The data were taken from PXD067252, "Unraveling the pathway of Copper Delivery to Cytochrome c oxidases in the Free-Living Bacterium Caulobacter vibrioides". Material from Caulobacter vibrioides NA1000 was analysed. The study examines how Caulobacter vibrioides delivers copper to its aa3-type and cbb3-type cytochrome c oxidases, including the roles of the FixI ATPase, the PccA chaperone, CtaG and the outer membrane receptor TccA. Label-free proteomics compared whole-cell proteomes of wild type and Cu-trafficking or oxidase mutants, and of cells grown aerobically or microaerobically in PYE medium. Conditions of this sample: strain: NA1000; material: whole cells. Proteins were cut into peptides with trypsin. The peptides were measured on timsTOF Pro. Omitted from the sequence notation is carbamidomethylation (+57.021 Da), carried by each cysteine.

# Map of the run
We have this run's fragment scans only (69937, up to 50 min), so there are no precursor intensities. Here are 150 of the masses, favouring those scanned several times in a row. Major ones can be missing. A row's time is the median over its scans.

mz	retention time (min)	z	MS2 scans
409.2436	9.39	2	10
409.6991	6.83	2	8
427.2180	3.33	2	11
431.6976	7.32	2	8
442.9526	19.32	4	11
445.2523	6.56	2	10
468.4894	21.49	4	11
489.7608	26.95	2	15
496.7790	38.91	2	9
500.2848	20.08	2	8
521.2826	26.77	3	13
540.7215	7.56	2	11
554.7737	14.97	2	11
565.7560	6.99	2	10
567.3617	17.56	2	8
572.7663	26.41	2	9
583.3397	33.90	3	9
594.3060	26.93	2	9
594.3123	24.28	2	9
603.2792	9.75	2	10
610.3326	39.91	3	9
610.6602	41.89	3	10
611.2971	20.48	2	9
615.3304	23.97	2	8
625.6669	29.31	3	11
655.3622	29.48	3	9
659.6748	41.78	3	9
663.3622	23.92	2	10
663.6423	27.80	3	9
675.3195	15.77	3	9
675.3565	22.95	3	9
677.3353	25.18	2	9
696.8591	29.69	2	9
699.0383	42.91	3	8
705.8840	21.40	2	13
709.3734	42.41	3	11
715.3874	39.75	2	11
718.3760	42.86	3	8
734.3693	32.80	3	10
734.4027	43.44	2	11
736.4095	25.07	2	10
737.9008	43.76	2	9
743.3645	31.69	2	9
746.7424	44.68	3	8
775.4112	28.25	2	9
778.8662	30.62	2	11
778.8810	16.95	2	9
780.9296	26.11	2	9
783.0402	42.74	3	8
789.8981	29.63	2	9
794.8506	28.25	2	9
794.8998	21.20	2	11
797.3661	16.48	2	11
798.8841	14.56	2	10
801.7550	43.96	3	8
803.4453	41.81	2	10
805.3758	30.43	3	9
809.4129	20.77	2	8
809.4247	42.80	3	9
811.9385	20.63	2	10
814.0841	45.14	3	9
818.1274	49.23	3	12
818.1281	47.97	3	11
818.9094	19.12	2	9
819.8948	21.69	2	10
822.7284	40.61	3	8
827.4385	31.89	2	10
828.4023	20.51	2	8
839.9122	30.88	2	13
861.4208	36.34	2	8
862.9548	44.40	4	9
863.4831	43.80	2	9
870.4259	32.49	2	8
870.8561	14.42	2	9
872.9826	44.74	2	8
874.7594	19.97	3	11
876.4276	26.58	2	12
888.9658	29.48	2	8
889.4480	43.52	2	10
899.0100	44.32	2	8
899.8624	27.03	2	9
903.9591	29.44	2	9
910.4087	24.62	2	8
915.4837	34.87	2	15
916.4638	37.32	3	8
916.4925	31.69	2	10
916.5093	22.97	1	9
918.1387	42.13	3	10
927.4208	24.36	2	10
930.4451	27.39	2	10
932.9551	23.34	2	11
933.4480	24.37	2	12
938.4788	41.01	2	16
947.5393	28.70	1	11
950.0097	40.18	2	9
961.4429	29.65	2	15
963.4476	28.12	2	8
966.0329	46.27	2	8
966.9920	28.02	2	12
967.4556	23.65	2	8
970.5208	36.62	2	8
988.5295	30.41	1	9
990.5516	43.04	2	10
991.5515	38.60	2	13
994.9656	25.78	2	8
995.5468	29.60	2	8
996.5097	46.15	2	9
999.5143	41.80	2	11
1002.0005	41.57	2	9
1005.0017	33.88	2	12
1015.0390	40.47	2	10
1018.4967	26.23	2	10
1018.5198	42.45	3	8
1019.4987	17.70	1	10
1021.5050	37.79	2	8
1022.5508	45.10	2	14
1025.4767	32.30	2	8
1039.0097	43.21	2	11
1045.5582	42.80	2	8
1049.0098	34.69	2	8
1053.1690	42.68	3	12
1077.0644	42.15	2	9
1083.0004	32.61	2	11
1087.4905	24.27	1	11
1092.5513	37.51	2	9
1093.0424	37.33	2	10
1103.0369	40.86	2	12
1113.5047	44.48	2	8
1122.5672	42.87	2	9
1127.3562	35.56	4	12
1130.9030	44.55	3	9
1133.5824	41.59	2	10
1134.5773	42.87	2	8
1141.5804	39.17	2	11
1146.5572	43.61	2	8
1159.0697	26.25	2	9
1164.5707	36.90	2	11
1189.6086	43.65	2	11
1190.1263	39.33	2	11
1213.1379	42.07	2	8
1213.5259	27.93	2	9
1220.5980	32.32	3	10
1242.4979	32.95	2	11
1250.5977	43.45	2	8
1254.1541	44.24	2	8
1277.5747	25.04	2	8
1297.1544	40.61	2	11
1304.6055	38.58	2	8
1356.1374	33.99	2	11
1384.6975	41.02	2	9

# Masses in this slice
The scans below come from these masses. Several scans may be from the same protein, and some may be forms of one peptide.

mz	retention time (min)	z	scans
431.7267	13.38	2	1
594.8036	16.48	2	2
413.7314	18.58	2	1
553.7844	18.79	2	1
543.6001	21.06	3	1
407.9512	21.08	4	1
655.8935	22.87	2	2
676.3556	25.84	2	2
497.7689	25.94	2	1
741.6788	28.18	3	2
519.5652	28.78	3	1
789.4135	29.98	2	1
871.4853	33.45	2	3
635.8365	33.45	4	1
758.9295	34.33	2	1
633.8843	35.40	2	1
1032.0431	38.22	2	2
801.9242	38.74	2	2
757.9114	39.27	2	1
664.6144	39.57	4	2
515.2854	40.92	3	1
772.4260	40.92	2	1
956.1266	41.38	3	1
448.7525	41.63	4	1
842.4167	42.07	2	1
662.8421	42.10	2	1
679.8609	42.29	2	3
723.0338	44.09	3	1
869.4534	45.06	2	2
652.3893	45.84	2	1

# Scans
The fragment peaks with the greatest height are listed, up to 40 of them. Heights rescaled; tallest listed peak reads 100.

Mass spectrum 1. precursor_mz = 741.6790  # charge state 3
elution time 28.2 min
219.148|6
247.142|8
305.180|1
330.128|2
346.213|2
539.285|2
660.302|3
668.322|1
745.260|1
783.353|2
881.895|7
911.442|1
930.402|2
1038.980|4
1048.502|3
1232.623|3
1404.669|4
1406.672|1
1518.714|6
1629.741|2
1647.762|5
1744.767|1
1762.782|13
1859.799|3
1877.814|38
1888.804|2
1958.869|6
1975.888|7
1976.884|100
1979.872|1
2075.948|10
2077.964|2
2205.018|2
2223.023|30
Fragment annotation:
* 219.148 = a2
* 247.142 = b2
* 305.180 = y3
* 330.128 = internal VDD
* 346.213 = b3
* 539.285 = y5
* 668.322 = y6
* 783.353 = y7
* 881.895 = y16++
* 911.442 = y8
* 930.402 = y17-H2O++
* 1048.502 = y9
* 1232.623 = y11
* 1404.669 = y13
* 1518.714 = y14
* 1629.741 = y15-H2O
* 1647.762 = y15
* 1744.767 = y16-H2O
* 1762.782 = y16
* 1859.799 = y17-H2O
* 1877.814 = y17
* 1958.869 = y18-H2O
* 1976.884 = y18
* 2075.948 = y19
* 2223.023 = prec
Possible peptides:
- FVVDDENGDLAHKDESFASK	99%
Source protein: Beta-barrel assembly machine (BAM) protein BamF (bamF, A0A0H3C6G4)

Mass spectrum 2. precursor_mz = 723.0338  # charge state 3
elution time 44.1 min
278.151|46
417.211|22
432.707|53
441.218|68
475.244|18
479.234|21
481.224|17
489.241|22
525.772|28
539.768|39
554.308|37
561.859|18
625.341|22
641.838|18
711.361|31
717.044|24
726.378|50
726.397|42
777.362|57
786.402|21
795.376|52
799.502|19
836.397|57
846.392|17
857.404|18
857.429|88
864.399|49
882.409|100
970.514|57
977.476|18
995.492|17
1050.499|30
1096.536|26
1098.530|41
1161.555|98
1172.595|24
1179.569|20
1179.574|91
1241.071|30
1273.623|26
Fragment annotation:
* 278.151 = y2
* 432.707 = b10-H2O++
* 441.218 = y3
* 479.234 = b5
* 489.241 = b11-H2O++
* 539.768 = b12-H2O++
* 554.308 = y4
* 625.341 = y5
* 717.044 = prec-H2O+++
* 726.378 = y6
* 777.362 = b9-H2O
* 795.376 = b9
* 857.429 = y7
* 864.399 = b10-H2O
* 882.409 = b10
* 970.514 = y8
* 977.476 = y18++
* 995.492 = b11
* 1096.536 = b12
* 1172.595 = y10
* 1179.574 = b13-H2O
Possible peptides:
- VGGHQASSASLTTIMTALYMK	99%
Source protein: Pyruvate dehydrogenase E1 component (CCNA_01263, A0A0H3C7Q0)

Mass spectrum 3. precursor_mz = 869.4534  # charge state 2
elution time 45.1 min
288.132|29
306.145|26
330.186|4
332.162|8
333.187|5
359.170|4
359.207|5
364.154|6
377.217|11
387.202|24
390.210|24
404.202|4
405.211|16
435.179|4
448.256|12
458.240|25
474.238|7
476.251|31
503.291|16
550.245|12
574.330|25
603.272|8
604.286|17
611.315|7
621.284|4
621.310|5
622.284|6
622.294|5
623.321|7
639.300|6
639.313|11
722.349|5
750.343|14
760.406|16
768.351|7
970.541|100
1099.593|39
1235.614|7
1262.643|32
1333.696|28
Fragment annotation:
* 288.132 = b3-H2O
* 306.145 = b3
* 333.187 = y3
* 377.217 = a4
* 387.202 = b4-H2O
* 390.210 = y4
* 405.211 = b4
* 448.256 = a5
* 458.240 = b5-H2O
* 476.251 = b5
* 503.291 = y5
* 574.330 = y6
* 611.315 = a6
* 621.310 = b6-H2O
* 623.321 = y11-NH3++
* 639.313 = b6
* 750.343 = b7-H2O
* 760.406 = y7
* 768.351 = b7
* 970.541 = y9
* 1099.593 = y10
* 1235.614 = b11
* 1262.643 = y11
* 1333.696 = y12
Possible peptides:
- AFSVAYEPLWAIGTGR	99%
Source protein: Triosephosphate isomerase (tpiA, Q9A733)

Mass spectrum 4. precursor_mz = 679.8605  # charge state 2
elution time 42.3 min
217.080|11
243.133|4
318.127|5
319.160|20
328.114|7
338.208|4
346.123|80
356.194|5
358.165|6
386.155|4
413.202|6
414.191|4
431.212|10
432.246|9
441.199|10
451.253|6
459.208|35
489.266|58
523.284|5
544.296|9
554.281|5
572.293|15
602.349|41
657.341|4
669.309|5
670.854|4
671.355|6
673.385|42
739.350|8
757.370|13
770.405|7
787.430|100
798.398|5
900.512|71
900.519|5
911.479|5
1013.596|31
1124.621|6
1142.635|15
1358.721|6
Fragment annotation:
* 217.080 = b2
* 243.133 = internal EL
* 318.127 = a3
* 319.160 = y3
* 328.114 = b3-H2O
* 346.123 = b3
* 356.194 = internal NALG
* 431.212 = a4
* 432.246 = y4
* 441.199 = b4-H2O
* 459.208 = b4
* 489.266 = y5
* 544.296 = a5
* 554.281 = b5-H2O
* 572.293 = b5
* 602.349 = y6
* 669.309 = b6-NH3
* 670.854 = prec-H2O++
* 671.355 = prec-H2O++ isotope
* 673.385 = y7
* 739.350 = b7-H2O
* 757.370 = b7
* 770.405 = y8-NH3
* 787.430 = y8
* 900.512 = y9
* 1013.596 = y10
* 1124.621 = y11-H2O
* 1142.635 = y11
* 1358.721 = prec
Possible peptides:
- TDELLNALGLGDK	99%
Source protein: ABC transporter ATP-binding protein (CCNA_00188, A0A0H3C4N4)

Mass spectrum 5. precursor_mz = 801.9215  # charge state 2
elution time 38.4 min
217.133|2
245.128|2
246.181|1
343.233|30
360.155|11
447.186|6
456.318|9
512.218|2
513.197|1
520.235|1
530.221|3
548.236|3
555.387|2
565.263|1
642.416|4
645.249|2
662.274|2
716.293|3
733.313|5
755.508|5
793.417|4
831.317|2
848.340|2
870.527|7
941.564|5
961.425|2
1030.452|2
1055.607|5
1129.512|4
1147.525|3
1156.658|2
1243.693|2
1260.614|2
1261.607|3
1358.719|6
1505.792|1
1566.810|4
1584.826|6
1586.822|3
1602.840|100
Fragment annotation:
* 217.133 = a2
* 245.128 = b2
* 246.181 = y2
* 343.233 = y3
* 360.155 = b3
* 447.186 = b4
* 456.318 = y4
* 530.221 = b5-H2O
* 548.236 = b5
* 555.387 = y5
* 642.416 = y6
* 645.249 = b6-NH3
* 662.274 = b6
* 716.293 = b7-NH3
* 733.313 = b7
* 755.508 = y7
* 793.417 = prec-NH3++
* 831.317 = b8-NH3
* 848.340 = b8
* 870.527 = y8
* 941.564 = y9
* 961.425 = b9
* 1030.452 = b10-H2O
* 1055.607 = y10
* 1129.512 = b11-H2O
* 1147.525 = b11
* 1156.658 = y11
* 1243.693 = y12
* 1260.614 = b12
* 1261.607 = b12 isotope
* 1358.719 = y13
* 1505.792 = y14
* 1602.840 = prec
Possible peptides:
- PFDSTNADLSVIPVK	99%
Source protein: Bacterial ceramide synthase (bcerS, A0A0H3C8X0)

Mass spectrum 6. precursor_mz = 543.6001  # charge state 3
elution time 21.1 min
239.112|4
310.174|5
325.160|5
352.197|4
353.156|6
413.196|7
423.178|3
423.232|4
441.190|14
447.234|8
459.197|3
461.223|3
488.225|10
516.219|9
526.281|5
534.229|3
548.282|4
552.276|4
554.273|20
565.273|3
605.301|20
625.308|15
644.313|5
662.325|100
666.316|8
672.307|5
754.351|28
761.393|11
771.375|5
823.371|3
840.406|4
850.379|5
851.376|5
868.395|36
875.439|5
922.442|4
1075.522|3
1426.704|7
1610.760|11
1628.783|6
Fragment annotation:
* 239.112 = internal TH
* 310.174 = y2
* 352.197 = internal THI
* 353.156 = internal GGTH
* 413.196 = a4
* 423.178 = b4-H2O
* 423.232 = internal THIA
* 441.190 = b4
* 447.234 = y3
* 459.197 = internal GTHY
* 526.281 = a5
* 548.282 = y4
* 554.273 = b5
* 605.301 = y5
* 625.308 = b6
* 644.313 = y6-H2O
* 662.325 = y6
* 754.351 = b7
* 761.393 = y7
* 840.406 = a8
* 850.379 = b8-H2O
* 851.376 = b8-NH3
* 868.395 = b8
* 875.439 = y8
* 1075.522 = y10
* 1426.704 = y13
* 1628.783 = prec
Possible peptides:
- AMTHIAENVGGTHYK	99%
Source protein: Bacterial ceramide synthase (bcerS, A0A0H3C8X0)

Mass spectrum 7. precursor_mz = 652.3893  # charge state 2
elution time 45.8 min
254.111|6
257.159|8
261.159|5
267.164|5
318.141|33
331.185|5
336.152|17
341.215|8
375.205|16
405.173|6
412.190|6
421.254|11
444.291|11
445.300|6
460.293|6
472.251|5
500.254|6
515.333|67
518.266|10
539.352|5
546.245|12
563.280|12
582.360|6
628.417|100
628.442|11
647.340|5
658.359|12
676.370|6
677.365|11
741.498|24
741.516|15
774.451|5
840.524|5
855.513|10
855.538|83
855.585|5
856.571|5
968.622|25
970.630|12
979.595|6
Fragment annotation:
* 257.159 = y2-NH3
* 261.159 = internal FI
* 318.141 = b3-H2O
* 336.152 = b3
* 341.215 = internal INI
* 375.205 = internal FIN
* 444.291 = y4
* 515.333 = y5
* 546.245 = b5-NH3
* 563.280 = b5
* 628.417 = y6
* 658.359 = b6-H2O
* 676.370 = b6
* 741.498 = y7
* 855.538 = y8
* 968.622 = y9
Possible peptides:
- STFINILAGLVR	99%
Source protein: ABC transporter ATP-binding protein (CCNA_00188, A0A0H3C4N4)

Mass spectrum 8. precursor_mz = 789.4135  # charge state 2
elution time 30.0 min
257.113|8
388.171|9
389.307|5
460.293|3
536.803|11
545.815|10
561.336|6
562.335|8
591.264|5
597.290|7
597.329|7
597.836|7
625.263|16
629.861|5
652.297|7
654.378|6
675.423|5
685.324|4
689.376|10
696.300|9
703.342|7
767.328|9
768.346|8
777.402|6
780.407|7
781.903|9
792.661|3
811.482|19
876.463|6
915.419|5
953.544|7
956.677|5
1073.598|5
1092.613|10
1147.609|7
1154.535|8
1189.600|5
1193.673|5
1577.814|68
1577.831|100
Fragment annotation:
* 460.293 = y4
* 536.803 = y10-H2O++
* 545.815 = y10++
* 561.336 = y5
* 625.263 = b5
* 689.376 = y12++
* 696.300 = b6
* 780.407 = prec-H2O++
* 811.482 = y7
* 953.544 = y9
* 1073.598 = y10-NH3
* 1577.831 = prec
Possible peptides:
- AEWTHAAHLTATLR	99%
Source protein: Uncharacterized protein (CCNA_03005, A0A0H3CC33)

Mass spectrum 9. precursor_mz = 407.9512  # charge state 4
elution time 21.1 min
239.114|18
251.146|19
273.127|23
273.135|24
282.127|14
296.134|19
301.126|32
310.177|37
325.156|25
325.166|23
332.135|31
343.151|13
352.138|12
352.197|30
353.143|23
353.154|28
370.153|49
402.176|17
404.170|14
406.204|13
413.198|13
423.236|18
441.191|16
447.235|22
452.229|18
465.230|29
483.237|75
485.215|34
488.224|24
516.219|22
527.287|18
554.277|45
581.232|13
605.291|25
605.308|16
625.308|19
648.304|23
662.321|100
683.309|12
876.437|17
The same neutral mass as scan 6, in a different charge state and at about the same time. Recurring here: scan 6's b4, b5, b6, y2, y3, y5 and y6.
Fragment annotation:
* 296.134 = internal GTH
* 310.177 = y2
* 352.197 = internal THI
* 370.153 = internal MTH
* 402.176 = internal THY
* 413.198 = a4
* 423.236 = internal THIA
* 441.191 = b4
* 447.235 = y3
* 483.237 = internal MTHI
* 554.277 = b5
* 605.308 = y5
* 625.308 = b6
* 662.321 = y6
Possible peptides:
- AMTHIAENVGGTHYK	99%
Source protein: Bacterial ceramide synthase (bcerS, A0A0H3C8X0)

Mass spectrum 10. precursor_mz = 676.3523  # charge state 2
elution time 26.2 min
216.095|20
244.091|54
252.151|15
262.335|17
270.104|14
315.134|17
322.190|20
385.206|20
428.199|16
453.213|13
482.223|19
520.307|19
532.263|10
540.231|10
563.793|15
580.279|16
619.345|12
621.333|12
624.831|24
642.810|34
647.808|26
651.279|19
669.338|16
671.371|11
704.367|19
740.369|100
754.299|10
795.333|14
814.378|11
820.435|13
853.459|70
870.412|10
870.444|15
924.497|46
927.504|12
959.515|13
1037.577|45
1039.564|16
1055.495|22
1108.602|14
Fragment annotation:
* 216.095 = a2
* 244.091 = b2
* 315.134 = b3
* 322.190 = internal IAH
* 482.223 = b5-NH3
* 532.263 = y4
* 580.279 = b11-H2O++
* 669.338 = y5
* 740.369 = y6
* 820.435 = b8
* 853.459 = y7
* 924.497 = y8
* 1037.577 = y9
* 1108.602 = y10
Possible peptides:
- NEALAIAHEEVR	99%
Source protein: Two-component sensor histidine kinase (CCNA_01207, A0A0H3C5Y9)

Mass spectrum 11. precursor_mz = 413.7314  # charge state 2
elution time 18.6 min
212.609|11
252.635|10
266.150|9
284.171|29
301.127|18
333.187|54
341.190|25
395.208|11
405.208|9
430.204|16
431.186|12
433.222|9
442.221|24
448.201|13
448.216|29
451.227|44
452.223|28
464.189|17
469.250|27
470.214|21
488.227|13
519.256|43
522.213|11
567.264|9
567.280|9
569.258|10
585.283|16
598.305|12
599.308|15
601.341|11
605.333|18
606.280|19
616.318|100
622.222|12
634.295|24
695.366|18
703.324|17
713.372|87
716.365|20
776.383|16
Fragment annotation:
* 284.171 = y2
* 341.190 = y3
* 430.204 = internal PFQG
* 452.223 = y4-NH3
* 469.250 = y4
* 470.214 = internal FQGH
* 567.264 = internal PFQGH
* 616.318 = y5
* 713.372 = y6
Possible peptides:
- LPFQGHK	99%
Source protein: Pyruvate dehydrogenase E1 component (CCNA_01263, A0A0H3C7Q0)
Likely also present: YYHGLSADSAR, charge 3, m/z 413.86; its peaks: y3 333.187, y4 448.216, b3 464.189, y6 606.280, b5 634.295, y8 776.383

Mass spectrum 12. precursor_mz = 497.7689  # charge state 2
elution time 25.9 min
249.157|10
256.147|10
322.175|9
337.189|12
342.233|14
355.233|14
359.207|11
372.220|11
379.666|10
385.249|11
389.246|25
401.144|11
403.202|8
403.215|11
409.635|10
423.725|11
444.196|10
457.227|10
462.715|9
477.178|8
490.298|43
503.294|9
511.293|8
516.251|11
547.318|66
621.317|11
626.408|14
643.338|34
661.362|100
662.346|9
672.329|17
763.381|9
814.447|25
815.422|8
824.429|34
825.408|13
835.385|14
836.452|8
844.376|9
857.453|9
Fragment annotation:
* 322.175 = y6-H2O++
* 372.220 = y3-NH3
* 389.246 = y3
* 490.298 = y4
* 547.318 = y5
* 661.362 = y6
* 824.429 = y7
Possible peptides:
- GLYNGTLTR	99%
Source protein: Uncharacterized protein (CCNA_03327, A0A0H3CCU2)

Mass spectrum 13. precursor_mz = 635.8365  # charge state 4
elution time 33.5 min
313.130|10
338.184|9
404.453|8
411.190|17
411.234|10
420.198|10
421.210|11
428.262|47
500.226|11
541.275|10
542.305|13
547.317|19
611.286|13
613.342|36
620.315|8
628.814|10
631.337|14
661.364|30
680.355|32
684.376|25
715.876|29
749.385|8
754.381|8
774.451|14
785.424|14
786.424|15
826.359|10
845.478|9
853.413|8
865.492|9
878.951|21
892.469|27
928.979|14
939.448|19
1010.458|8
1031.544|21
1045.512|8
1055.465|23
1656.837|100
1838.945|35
Fragment annotation:
* 411.234 = y4-NH3
* 428.262 = y4
* 542.305 = y5
* 613.342 = y6
* 631.337 = prec-H2O++++
* 680.355 = b12++
* 684.376 = y7
* 715.876 = b13++
* 785.424 = y8
* 928.979 = b17++
* 1656.837 = b15
* 1838.945 = b17-H2O
Possible peptides:
- VRADSFTLTRPDAPEVTAANPGVR	90%
Source protein: Conserved hypothetical membrane protein (CCNA_03742, A0A0H3CCC7)

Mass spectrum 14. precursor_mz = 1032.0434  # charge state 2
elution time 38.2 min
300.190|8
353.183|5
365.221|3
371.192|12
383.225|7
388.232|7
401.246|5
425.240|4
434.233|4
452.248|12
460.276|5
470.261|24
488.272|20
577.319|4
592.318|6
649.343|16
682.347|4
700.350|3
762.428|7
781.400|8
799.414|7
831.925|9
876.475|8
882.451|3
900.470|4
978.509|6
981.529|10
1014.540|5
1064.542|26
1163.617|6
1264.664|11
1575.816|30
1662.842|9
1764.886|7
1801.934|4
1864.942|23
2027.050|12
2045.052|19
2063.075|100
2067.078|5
Fragment annotation:
* 300.190 = b3
* 383.225 = b4-H2O
* 388.232 = y3
* 401.246 = b4
* 460.276 = a5
* 470.261 = b5-H2O
* 488.272 = b5
* 592.318 = y5
* 649.343 = y6
* 682.347 = b7-H2O
* 700.350 = b7
* 762.428 = y7
* 781.400 = b8-H2O
* 799.414 = b8
* 831.925 = y16++
* 876.475 = y8
* 882.451 = y17++
* 900.470 = b9
* 981.529 = b10-H2O
* 1064.542 = y10
* 1163.617 = y11
* 1264.664 = y12
* 1575.816 = y15
* 1662.842 = y16
* 1864.942 = y18
* 2063.075 = prec
Possible peptides:
- VVTTSPDVTVSTNLGGFVNR	99%
Source protein: Pyruvate dehydrogenase E1 component (CCNA_01263, A0A0H3C7Q0)

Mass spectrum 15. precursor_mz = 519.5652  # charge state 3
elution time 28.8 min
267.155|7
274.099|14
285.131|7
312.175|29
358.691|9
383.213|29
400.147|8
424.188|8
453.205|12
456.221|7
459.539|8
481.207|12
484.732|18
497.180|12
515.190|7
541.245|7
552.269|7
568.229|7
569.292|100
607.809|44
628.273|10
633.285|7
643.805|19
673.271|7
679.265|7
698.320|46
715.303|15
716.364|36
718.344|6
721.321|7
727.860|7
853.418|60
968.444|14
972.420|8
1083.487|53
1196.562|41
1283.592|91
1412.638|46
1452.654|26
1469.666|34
Fragment annotation:
* 274.099 = b3
* 312.175 = y2
* 358.691 = y5++
* 383.213 = y3
* 481.207 = internal LDDH
* 484.732 = y7++
* 515.190 = internal DDHF
* 552.269 = y4-NH3
* 569.292 = y4
* 633.285 = y10-H2O++
* 698.320 = y11-NH3++
* 716.364 = y5
* 853.418 = y6
* 968.444 = y7
* 1083.487 = y8
* 1196.562 = y9
* 1283.592 = y10
* 1412.638 = y11
* 1452.654 = y12-NH3
* 1469.666 = y12
Possible peptides:
- SGESLDDHFWAHR	99%
Source protein: Uncharacterized protein (CCNA_00314, A0A0H3C6I1)

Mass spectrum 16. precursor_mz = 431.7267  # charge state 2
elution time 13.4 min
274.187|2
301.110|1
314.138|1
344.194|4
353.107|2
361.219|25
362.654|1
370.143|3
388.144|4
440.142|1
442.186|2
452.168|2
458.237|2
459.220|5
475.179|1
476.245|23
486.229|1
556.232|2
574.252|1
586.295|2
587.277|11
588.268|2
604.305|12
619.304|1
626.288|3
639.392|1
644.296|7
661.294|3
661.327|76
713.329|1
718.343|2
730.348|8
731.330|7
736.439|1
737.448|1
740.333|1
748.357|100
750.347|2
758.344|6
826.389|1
Fragment annotation: -
Possible peptides: no peptide assigned
Seems to contain ions of: LSGQDSVR, charge 2, m/z 431.23; its peaks: y2 274.187, y3 361.219, y4 476.245, y5 604.305, y6 661.327, y7 748.357

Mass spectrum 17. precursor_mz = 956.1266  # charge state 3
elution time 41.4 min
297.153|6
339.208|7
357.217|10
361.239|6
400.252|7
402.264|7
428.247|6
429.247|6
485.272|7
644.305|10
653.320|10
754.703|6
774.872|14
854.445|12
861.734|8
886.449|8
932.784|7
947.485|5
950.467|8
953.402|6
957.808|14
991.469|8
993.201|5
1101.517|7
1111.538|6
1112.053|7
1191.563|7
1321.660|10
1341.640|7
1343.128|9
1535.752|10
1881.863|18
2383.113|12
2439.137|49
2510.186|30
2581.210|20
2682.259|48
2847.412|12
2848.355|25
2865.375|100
Fragment annotation:
* 339.208 = b4-H2O
* 357.217 = b4
* 361.239 = y3
* 428.247 = b5
* 485.272 = b6
* 644.305 = y12-NH3++
* 774.872 = y14++
* 886.449 = b9
* 950.467 = prec-NH3+++
* 1111.538 = y20++
* 1191.563 = y21++
* 1341.640 = y25++
* 1881.863 = y17
* 2439.137 = y22
* 2510.186 = y23
* 2581.210 = y24
* 2682.259 = y25
Possible peptides:
- ALTAAGCQLVDFAPFPDHGAYSESTLK	90%
Source protein: Tetraacyldisaccharide 4'-kinase (lpxK, B8GYH3)

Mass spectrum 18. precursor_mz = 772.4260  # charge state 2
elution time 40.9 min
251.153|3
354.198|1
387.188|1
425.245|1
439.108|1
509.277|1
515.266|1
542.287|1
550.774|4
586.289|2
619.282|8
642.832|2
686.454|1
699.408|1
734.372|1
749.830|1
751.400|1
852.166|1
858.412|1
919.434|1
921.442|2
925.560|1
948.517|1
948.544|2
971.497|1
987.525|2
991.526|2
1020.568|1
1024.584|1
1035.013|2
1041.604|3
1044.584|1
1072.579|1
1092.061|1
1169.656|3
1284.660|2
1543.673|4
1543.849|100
Fragment annotation:
* 550.774 = b10++
* 586.289 = b11++
* 619.282 = b5
* 642.832 = b12++
* 686.454 = y6
* 858.412 = b8
* 925.560 = y9
* 971.497 = b9
* 1169.656 = y11
* 1284.660 = b12
* 1543.849 = prec
Possible peptides:
- ARFEDPAALEALLK	99%
Source protein: Tetraacyldisaccharide 4'-kinase (lpxK, B8GYH3)

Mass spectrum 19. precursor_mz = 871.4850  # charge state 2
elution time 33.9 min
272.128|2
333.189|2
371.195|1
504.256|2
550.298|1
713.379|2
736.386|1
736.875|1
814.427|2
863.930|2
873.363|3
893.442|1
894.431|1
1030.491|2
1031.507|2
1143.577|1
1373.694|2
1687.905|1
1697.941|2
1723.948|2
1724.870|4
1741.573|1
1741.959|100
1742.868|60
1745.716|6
Fragment annotation:
* 333.189 = y2
* 371.195 = b4-H2O
* 504.256 = y4
* 1741.959 = prec
Possible peptides:
- TLSSTTPRPLIAGNWK	60%
Source protein: Triosephosphate isomerase (tpiA, Q9A733), if the peptide is right
Likely also present: DGVVTQLHVEDAGQFK, charge 2, m/z 871.94; its peaks: y5 550.298, b7 713.379, y8 893.442, y9 1030.491, y10 1143.577

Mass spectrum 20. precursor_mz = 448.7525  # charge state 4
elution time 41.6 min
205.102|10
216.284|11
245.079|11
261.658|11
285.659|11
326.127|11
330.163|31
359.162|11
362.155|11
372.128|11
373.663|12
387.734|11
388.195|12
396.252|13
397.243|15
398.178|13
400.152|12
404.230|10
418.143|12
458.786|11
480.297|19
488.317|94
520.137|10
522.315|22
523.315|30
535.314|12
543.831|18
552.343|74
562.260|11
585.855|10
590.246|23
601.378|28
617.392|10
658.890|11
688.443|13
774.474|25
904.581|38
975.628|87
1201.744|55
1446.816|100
Fragment annotation:
* 205.102 = a2
* 261.658 = y4++
* 330.163 = internal TLD
* 396.252 = y6++
* 488.317 = y8++
* 522.315 = y4
* 543.831 = y9-NH3++
* 552.343 = y9++
* 590.246 = b5
* 774.474 = y6-NH3
* 904.581 = y7
* 975.628 = y8
* 1446.816 = y12
Possible peptides:
- MTLDEVQAILRPHLR	99%
Source protein: Chromosomal replication initiator protein DnaA (dnaA, B8GWW5)

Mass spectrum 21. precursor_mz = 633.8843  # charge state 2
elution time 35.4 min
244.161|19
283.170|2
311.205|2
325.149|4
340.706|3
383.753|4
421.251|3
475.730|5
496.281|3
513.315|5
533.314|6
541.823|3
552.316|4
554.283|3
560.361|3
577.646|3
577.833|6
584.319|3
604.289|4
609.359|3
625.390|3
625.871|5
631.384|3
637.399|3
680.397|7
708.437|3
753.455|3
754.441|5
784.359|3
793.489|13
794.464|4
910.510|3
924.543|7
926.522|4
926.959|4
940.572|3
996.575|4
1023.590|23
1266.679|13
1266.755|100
Fragment annotation:
* 244.161 = y2
* 340.706 = b8++
* 496.281 = b6
* 552.316 = b12-NH3++
* 609.359 = b7
* 680.397 = b8
* 754.441 = y7-NH3
* 793.489 = b9
* 924.543 = b10
* 996.575 = y10
* 1023.590 = b11
Possible peptides:
- KAAGPALALMVPK	99%
Source protein: DUF2987 domain-containing protein (CCNA_02338, A0A0H3C8T8)

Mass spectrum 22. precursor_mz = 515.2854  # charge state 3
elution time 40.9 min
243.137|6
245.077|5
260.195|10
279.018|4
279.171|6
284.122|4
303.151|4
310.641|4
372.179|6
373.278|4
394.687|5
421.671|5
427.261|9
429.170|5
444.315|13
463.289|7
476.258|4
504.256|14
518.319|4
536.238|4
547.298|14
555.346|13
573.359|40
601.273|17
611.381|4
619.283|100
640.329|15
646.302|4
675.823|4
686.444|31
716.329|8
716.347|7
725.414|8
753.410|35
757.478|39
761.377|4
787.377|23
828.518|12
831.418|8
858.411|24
The same neutral mass as scan 18, in a different charge state and at about the same time. Recurring here: that scan's b5, b8 and y6.
Fragment annotation:
* 245.077 = internal ED
* 260.195 = y2
* 284.122 = internal DPA
* 373.278 = y3
* 444.315 = y4
* 463.289 = y9++
* 476.258 = a4
* 504.256 = b4
* 555.346 = y5-H2O
* 573.359 = y5
* 601.273 = b5-H2O
* 619.283 = b5
* 686.444 = y6
* 716.329 = b6
* 757.478 = y7
* 787.377 = b7
* 828.518 = y8
* 858.411 = b8
Possible peptides:
- ARFEDPAALEALLK	99%
Source protein: Tetraacyldisaccharide 4'-kinase (lpxK, B8GYH3)

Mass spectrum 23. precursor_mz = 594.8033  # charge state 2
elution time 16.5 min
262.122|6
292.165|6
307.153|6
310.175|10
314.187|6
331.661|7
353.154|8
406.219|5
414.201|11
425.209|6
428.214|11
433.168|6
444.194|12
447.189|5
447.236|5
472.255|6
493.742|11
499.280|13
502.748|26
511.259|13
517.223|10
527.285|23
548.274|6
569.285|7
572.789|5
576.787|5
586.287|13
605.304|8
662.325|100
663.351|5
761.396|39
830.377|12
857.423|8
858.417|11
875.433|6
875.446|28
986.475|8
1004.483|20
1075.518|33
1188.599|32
Against scan 9, the neutral mass is about 440.18 Da lighter. Shared peaks include scan 9's y2, y3, y5 and y6.
Fragment annotation:
* 292.165 = y2-H2O
* 310.175 = y2
* 331.661 = y6++
* 353.154 = internal GGTH
* 414.201 = internal AENV
* 428.214 = b4
* 447.236 = y3
* 493.742 = y9-H2O++
* 502.748 = y9++
* 527.285 = b5
* 548.274 = y4
* 586.287 = prec-NH3++
* 605.304 = y5
* 662.325 = y6
* 761.396 = y7
* 857.423 = y8-H2O
* 858.417 = y8-NH3
* 875.433 = y8
* 986.475 = y9-H2O
* 1004.483 = y9
* 1075.518 = y10
* 1188.599 = prec
Possible peptides:
- IAENVGGTHYK	99%
Source protein: Bacterial ceramide synthase (bcerS, A0A0H3C8X0)

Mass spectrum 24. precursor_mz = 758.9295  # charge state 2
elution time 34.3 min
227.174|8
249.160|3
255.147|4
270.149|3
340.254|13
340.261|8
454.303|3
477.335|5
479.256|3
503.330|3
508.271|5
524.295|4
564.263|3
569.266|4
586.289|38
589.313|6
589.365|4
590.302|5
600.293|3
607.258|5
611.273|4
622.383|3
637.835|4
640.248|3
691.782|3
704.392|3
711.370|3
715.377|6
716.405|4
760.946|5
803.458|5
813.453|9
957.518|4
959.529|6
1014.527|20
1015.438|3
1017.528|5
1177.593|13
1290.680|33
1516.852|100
Fragment annotation:
* 227.174 = b2
* 340.261 = b3
* 479.256 = y9++
* 503.330 = b4
* 569.266 = y5-NH3
* 586.289 = y5
* 704.392 = b7
* 803.458 = b8
* 813.453 = y7
* 957.518 = y9
* 1014.527 = y10
* 1177.593 = y11
* 1290.680 = y12
Possible peptides:
- LILYGGSVKPENAR	99%
Source protein: Triosephosphate isomerase (tpiA, Q9A733)

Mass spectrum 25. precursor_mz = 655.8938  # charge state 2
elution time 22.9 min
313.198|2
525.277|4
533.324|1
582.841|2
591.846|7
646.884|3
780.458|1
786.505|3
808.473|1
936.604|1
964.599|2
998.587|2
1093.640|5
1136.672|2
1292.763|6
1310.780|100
Fragment annotation: -
Possible peptides: none found

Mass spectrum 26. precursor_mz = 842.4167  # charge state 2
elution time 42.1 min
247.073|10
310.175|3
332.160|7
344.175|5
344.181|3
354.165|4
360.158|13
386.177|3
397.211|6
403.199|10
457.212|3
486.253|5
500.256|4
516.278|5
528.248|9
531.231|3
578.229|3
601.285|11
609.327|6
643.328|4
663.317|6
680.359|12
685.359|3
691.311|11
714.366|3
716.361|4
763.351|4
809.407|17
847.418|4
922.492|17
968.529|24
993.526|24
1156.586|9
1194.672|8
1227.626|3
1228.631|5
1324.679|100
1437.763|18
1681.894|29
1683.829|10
Fragment annotation:
* 247.073 = b2
* 310.175 = y2
* 332.160 = a3
* 360.158 = b3
* 397.211 = internal DLPA
* 403.199 = internal PAYA
* 457.212 = b4
* 500.256 = a5
* 516.278 = internal PAYAI
* 528.248 = b5
* 609.327 = y5
* 663.317 = a6
* 680.359 = y6
* 691.311 = b6
* 809.407 = y7
* 922.492 = y8
* 993.526 = y9
* 1156.586 = y10
* 1227.626 = y11
* 1228.631 = y11 isotope
* 1324.679 = y12
* 1437.763 = y13
* 1683.829 = prec
Possible peptides:
- MDLPAYAIEAEGLYK	99%
Source protein: ABC transporter ATP-binding protein (CCNA_00188, A0A0H3C4N4)
Likely also present: ETLAADIPLAIDHFR, charge 2, m/z 841.45; its peaks: b3 344.181, b5 486.253, b6 601.285, b7 714.366, y8 968.529

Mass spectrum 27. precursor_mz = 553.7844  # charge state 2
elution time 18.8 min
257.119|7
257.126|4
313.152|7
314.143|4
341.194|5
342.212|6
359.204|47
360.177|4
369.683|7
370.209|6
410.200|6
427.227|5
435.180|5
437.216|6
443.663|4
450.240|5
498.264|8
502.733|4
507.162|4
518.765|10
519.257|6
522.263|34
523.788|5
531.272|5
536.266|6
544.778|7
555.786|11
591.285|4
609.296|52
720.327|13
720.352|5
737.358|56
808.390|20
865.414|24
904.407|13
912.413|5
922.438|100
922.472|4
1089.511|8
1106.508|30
Fragment annotation:
* 257.126 = internal GAQ
* 314.143 = internal GGAQ
* 341.194 = y3-H2O
* 342.212 = a5
* 359.204 = y3
* 360.177 = y6-H2O++
* 370.209 = b5
* 498.264 = b6
* 522.263 = y4
* 544.778 = prec-H2O++
* 591.285 = y5-H2O
* 609.296 = y5
* 720.327 = y6-NH3
* 737.358 = y6
* 808.390 = y7
* 865.414 = y8
* 922.438 = y9
Possible peptides:
- ALGGAQSYPSR	99%
Source protein: Pyruvate dehydrogenase E1 component (CCNA_01263, A0A0H3C7Q0)

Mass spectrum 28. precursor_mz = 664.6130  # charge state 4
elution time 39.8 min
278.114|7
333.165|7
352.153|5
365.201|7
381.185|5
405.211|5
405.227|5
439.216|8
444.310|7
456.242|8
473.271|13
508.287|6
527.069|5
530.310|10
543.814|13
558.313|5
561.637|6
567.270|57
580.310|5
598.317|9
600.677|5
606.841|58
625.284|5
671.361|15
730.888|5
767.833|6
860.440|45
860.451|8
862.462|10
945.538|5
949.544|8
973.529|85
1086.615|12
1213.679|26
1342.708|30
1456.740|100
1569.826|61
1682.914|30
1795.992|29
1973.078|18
Fragment annotation:
* 381.185 = b7++
* 439.216 = b4
* 444.310 = y3
* 543.814 = b10++
* 558.313 = y10++
* 561.637 = y15+++
* 567.270 = b5
* 598.317 = y11-NH3++
* 606.841 = y11++
* 671.361 = y12++
* 860.440 = b8
* 945.538 = a9
* 973.529 = b9
* 1086.615 = b10
* 1456.740 = y13
* 1569.826 = y14
* 1682.914 = y15
* 1795.992 = y16
Possible peptides:
- AMVHQPPVLILDEPTAGVDVELRR	90%
Source protein: ABC transporter ATP-binding protein (CCNA_00188, A0A0H3C4N4)

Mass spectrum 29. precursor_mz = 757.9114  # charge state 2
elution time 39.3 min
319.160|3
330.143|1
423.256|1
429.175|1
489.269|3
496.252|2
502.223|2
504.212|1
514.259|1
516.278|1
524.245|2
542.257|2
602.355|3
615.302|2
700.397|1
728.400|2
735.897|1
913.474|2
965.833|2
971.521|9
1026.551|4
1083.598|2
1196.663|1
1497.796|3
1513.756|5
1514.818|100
Against scan 4, this peptide measures about 156.10 Da heavier. The peaks in common include scan 4's y3, y5 and y6. Shifted by that mass: scan 4's b3 to 502.223 (b4 here), b4 to 615.302 (b5 here), b5 to 728.400 (b6 here), b7 to 913.474 (b8 here).
Fragment annotation:
* 319.160 = y3
* 489.269 = y5
* 502.223 = b4
* 602.355 = y6
* 615.302 = b5
* 700.397 = a6
* 728.400 = b6
* 913.474 = b8
* 1026.551 = b9
* 1083.598 = b10
* 1196.663 = b11
* 1514.818 = prec
Possible peptides:
- RTDELLNALGLGDK	99%
Source protein: ABC transporter ATP-binding protein (CCNA_00188, A0A0H3C4N4)

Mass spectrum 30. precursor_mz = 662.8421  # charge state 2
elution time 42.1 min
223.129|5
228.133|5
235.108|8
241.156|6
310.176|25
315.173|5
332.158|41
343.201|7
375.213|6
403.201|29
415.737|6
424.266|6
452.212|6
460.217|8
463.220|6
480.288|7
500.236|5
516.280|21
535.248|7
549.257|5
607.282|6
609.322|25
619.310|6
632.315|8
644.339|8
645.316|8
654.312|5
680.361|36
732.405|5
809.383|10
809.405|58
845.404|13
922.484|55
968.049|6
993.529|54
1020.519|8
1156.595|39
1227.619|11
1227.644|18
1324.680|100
Relative to scan 26, this peptide measures about 359.15 Da lighter. The peaks in common include that scan's y2, y5, y6, y7, y8, y9, y10 and y11. Shifted by that mass: that scan's b6 to 332.158 (b3 here).
Fragment annotation:
* 235.108 = internal AY
* 310.176 = y2
* 332.158 = b3
* 403.201 = b4
* 463.220 = internal EGLY
* 480.288 = y4
* 516.280 = b5
* 609.322 = y5
* 645.316 = b6
* 680.361 = y6
* 809.405 = y7
* 845.404 = b8
* 922.484 = y8
* 993.529 = y9
* 1156.595 = y10
* 1227.619 = y11
* 1324.680 = prec
Possible peptides:
- PAYAIEAEGLYK	99%
Source protein: ABC transporter ATP-binding protein (CCNA_00188, A0A0H3C4N4)

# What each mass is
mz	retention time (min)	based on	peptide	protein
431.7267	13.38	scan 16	unlabelled	-
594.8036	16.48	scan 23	IAENVGGTHYK	bcerS
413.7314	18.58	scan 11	LPFQGHK	Pyruvate dehydrogenase E1 component (A0A0H3C7Q0)
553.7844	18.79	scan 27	ALGGAQSYPSR	Pyruvate dehydrogenase E1 component (A0A0H3C7Q0)
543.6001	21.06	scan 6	AMTHIAENVGGTHYK	bcerS
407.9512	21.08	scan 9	AMTHIAENVGGTHYK	bcerS
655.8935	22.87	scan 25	unlabelled	-
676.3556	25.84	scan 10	NEALAIAHEEVR	Two-component sensor histidine kinase (A0A0H3C5Y9)
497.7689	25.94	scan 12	GLYNGTLTR	Uncharacterized protein (A0A0H3CCU2)
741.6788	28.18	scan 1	FVVDDENGDLAHKDESFASK	bamF
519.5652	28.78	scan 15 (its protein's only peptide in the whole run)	SGESLDDHFWAHR	Uncharacterized protein (A0A0H3C6I1) (rests on one peptide)
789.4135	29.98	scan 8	AEWTHAAHLTATLR	Uncharacterized protein (A0A0H3CC33)
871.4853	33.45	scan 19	TLSSTTPRPLIAGNWK (uncertain)	tpiA, if the peptide is right
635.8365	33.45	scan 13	VRADSFTLTRPDAPEVTAANPGVR	Conserved hypothetical membrane protein (A0A0H3CCC7)
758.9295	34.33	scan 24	LILYGGSVKPENAR	tpiA
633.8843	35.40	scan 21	KAAGPALALMVPK	DUF2987 domain-containing protein (A0A0H3C8T8)
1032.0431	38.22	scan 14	VVTTSPDVTVSTNLGGFVNR	Pyruvate dehydrogenase E1 component (A0A0H3C7Q0)
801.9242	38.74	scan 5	PFDSTNADLSVIPVK	bcerS
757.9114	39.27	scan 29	RTDELLNALGLGDK	ABC transporter ATP-binding protein (A0A0H3C4N4)
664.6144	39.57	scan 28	AMVHQPPVLILDEPTAGVDVELRR	ABC transporter ATP-binding protein (A0A0H3C4N4)
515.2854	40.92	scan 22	ARFEDPAALEALLK	lpxK
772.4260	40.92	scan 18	ARFEDPAALEALLK	lpxK
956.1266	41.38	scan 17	ALTAAGCQLVDFAPFPDHGAYSESTLK	lpxK
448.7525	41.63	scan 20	MTLDEVQAILRPHLR	dnaA
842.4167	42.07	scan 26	MDLPAYAIEAEGLYK	ABC transporter ATP-binding protein (A0A0H3C4N4)
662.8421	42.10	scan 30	PAYAIEAEGLYK	ABC transporter ATP-binding protein (A0A0H3C4N4)
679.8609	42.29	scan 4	TDELLNALGLGDK	ABC transporter ATP-binding protein (A0A0H3C4N4)
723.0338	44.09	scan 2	VGGHQASSASLTTIMTALYMK	Pyruvate dehydrogenase E1 component (A0A0H3C7Q0)
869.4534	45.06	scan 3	AFSVAYEPLWAIGTGR	tpiA
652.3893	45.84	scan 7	STFINILAGLVR	ABC transporter ATP-binding protein (A0A0H3C4N4)

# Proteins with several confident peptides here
- Scans 2, 11, 14 and 27: 4 peptides of Pyruvate dehydrogenase E1 component (CCNA_01263, A0A0H3C7Q0). These scans cover residues 46-66, 104-114, 333-339 and 444-463 of its 784 residues.
- Scans 3 and 24: 2 peptides of Triosephosphate isomerase (tpiA, Q9A733). These scans cover residues 165-180 and 210-223 of its 253 residues. Scan 19 may belong here too.
- Scans 4, 7, 26, 28, 29 and 30: 6 peptides of ABC transporter ATP-binding protein (CCNA_00188, A0A0H3C4N4). These scans cover residues 1-15, 53-64, 122-135 and 156-179 of its 320 residues.
- Scans 5, 6, 9 and 23: 3 peptides of Bacterial ceramide synthase (bcerS, A0A0H3C8X0). These scans cover residues 2-16 and 361-375 of its 384 residues.
- Scans 17, 18 and 22: 2 peptides of Tetraacyldisaccharide 4'-kinase (lpxK, B8GYH3). These scans cover residues 254-280 and 318-331 of its 335 residues.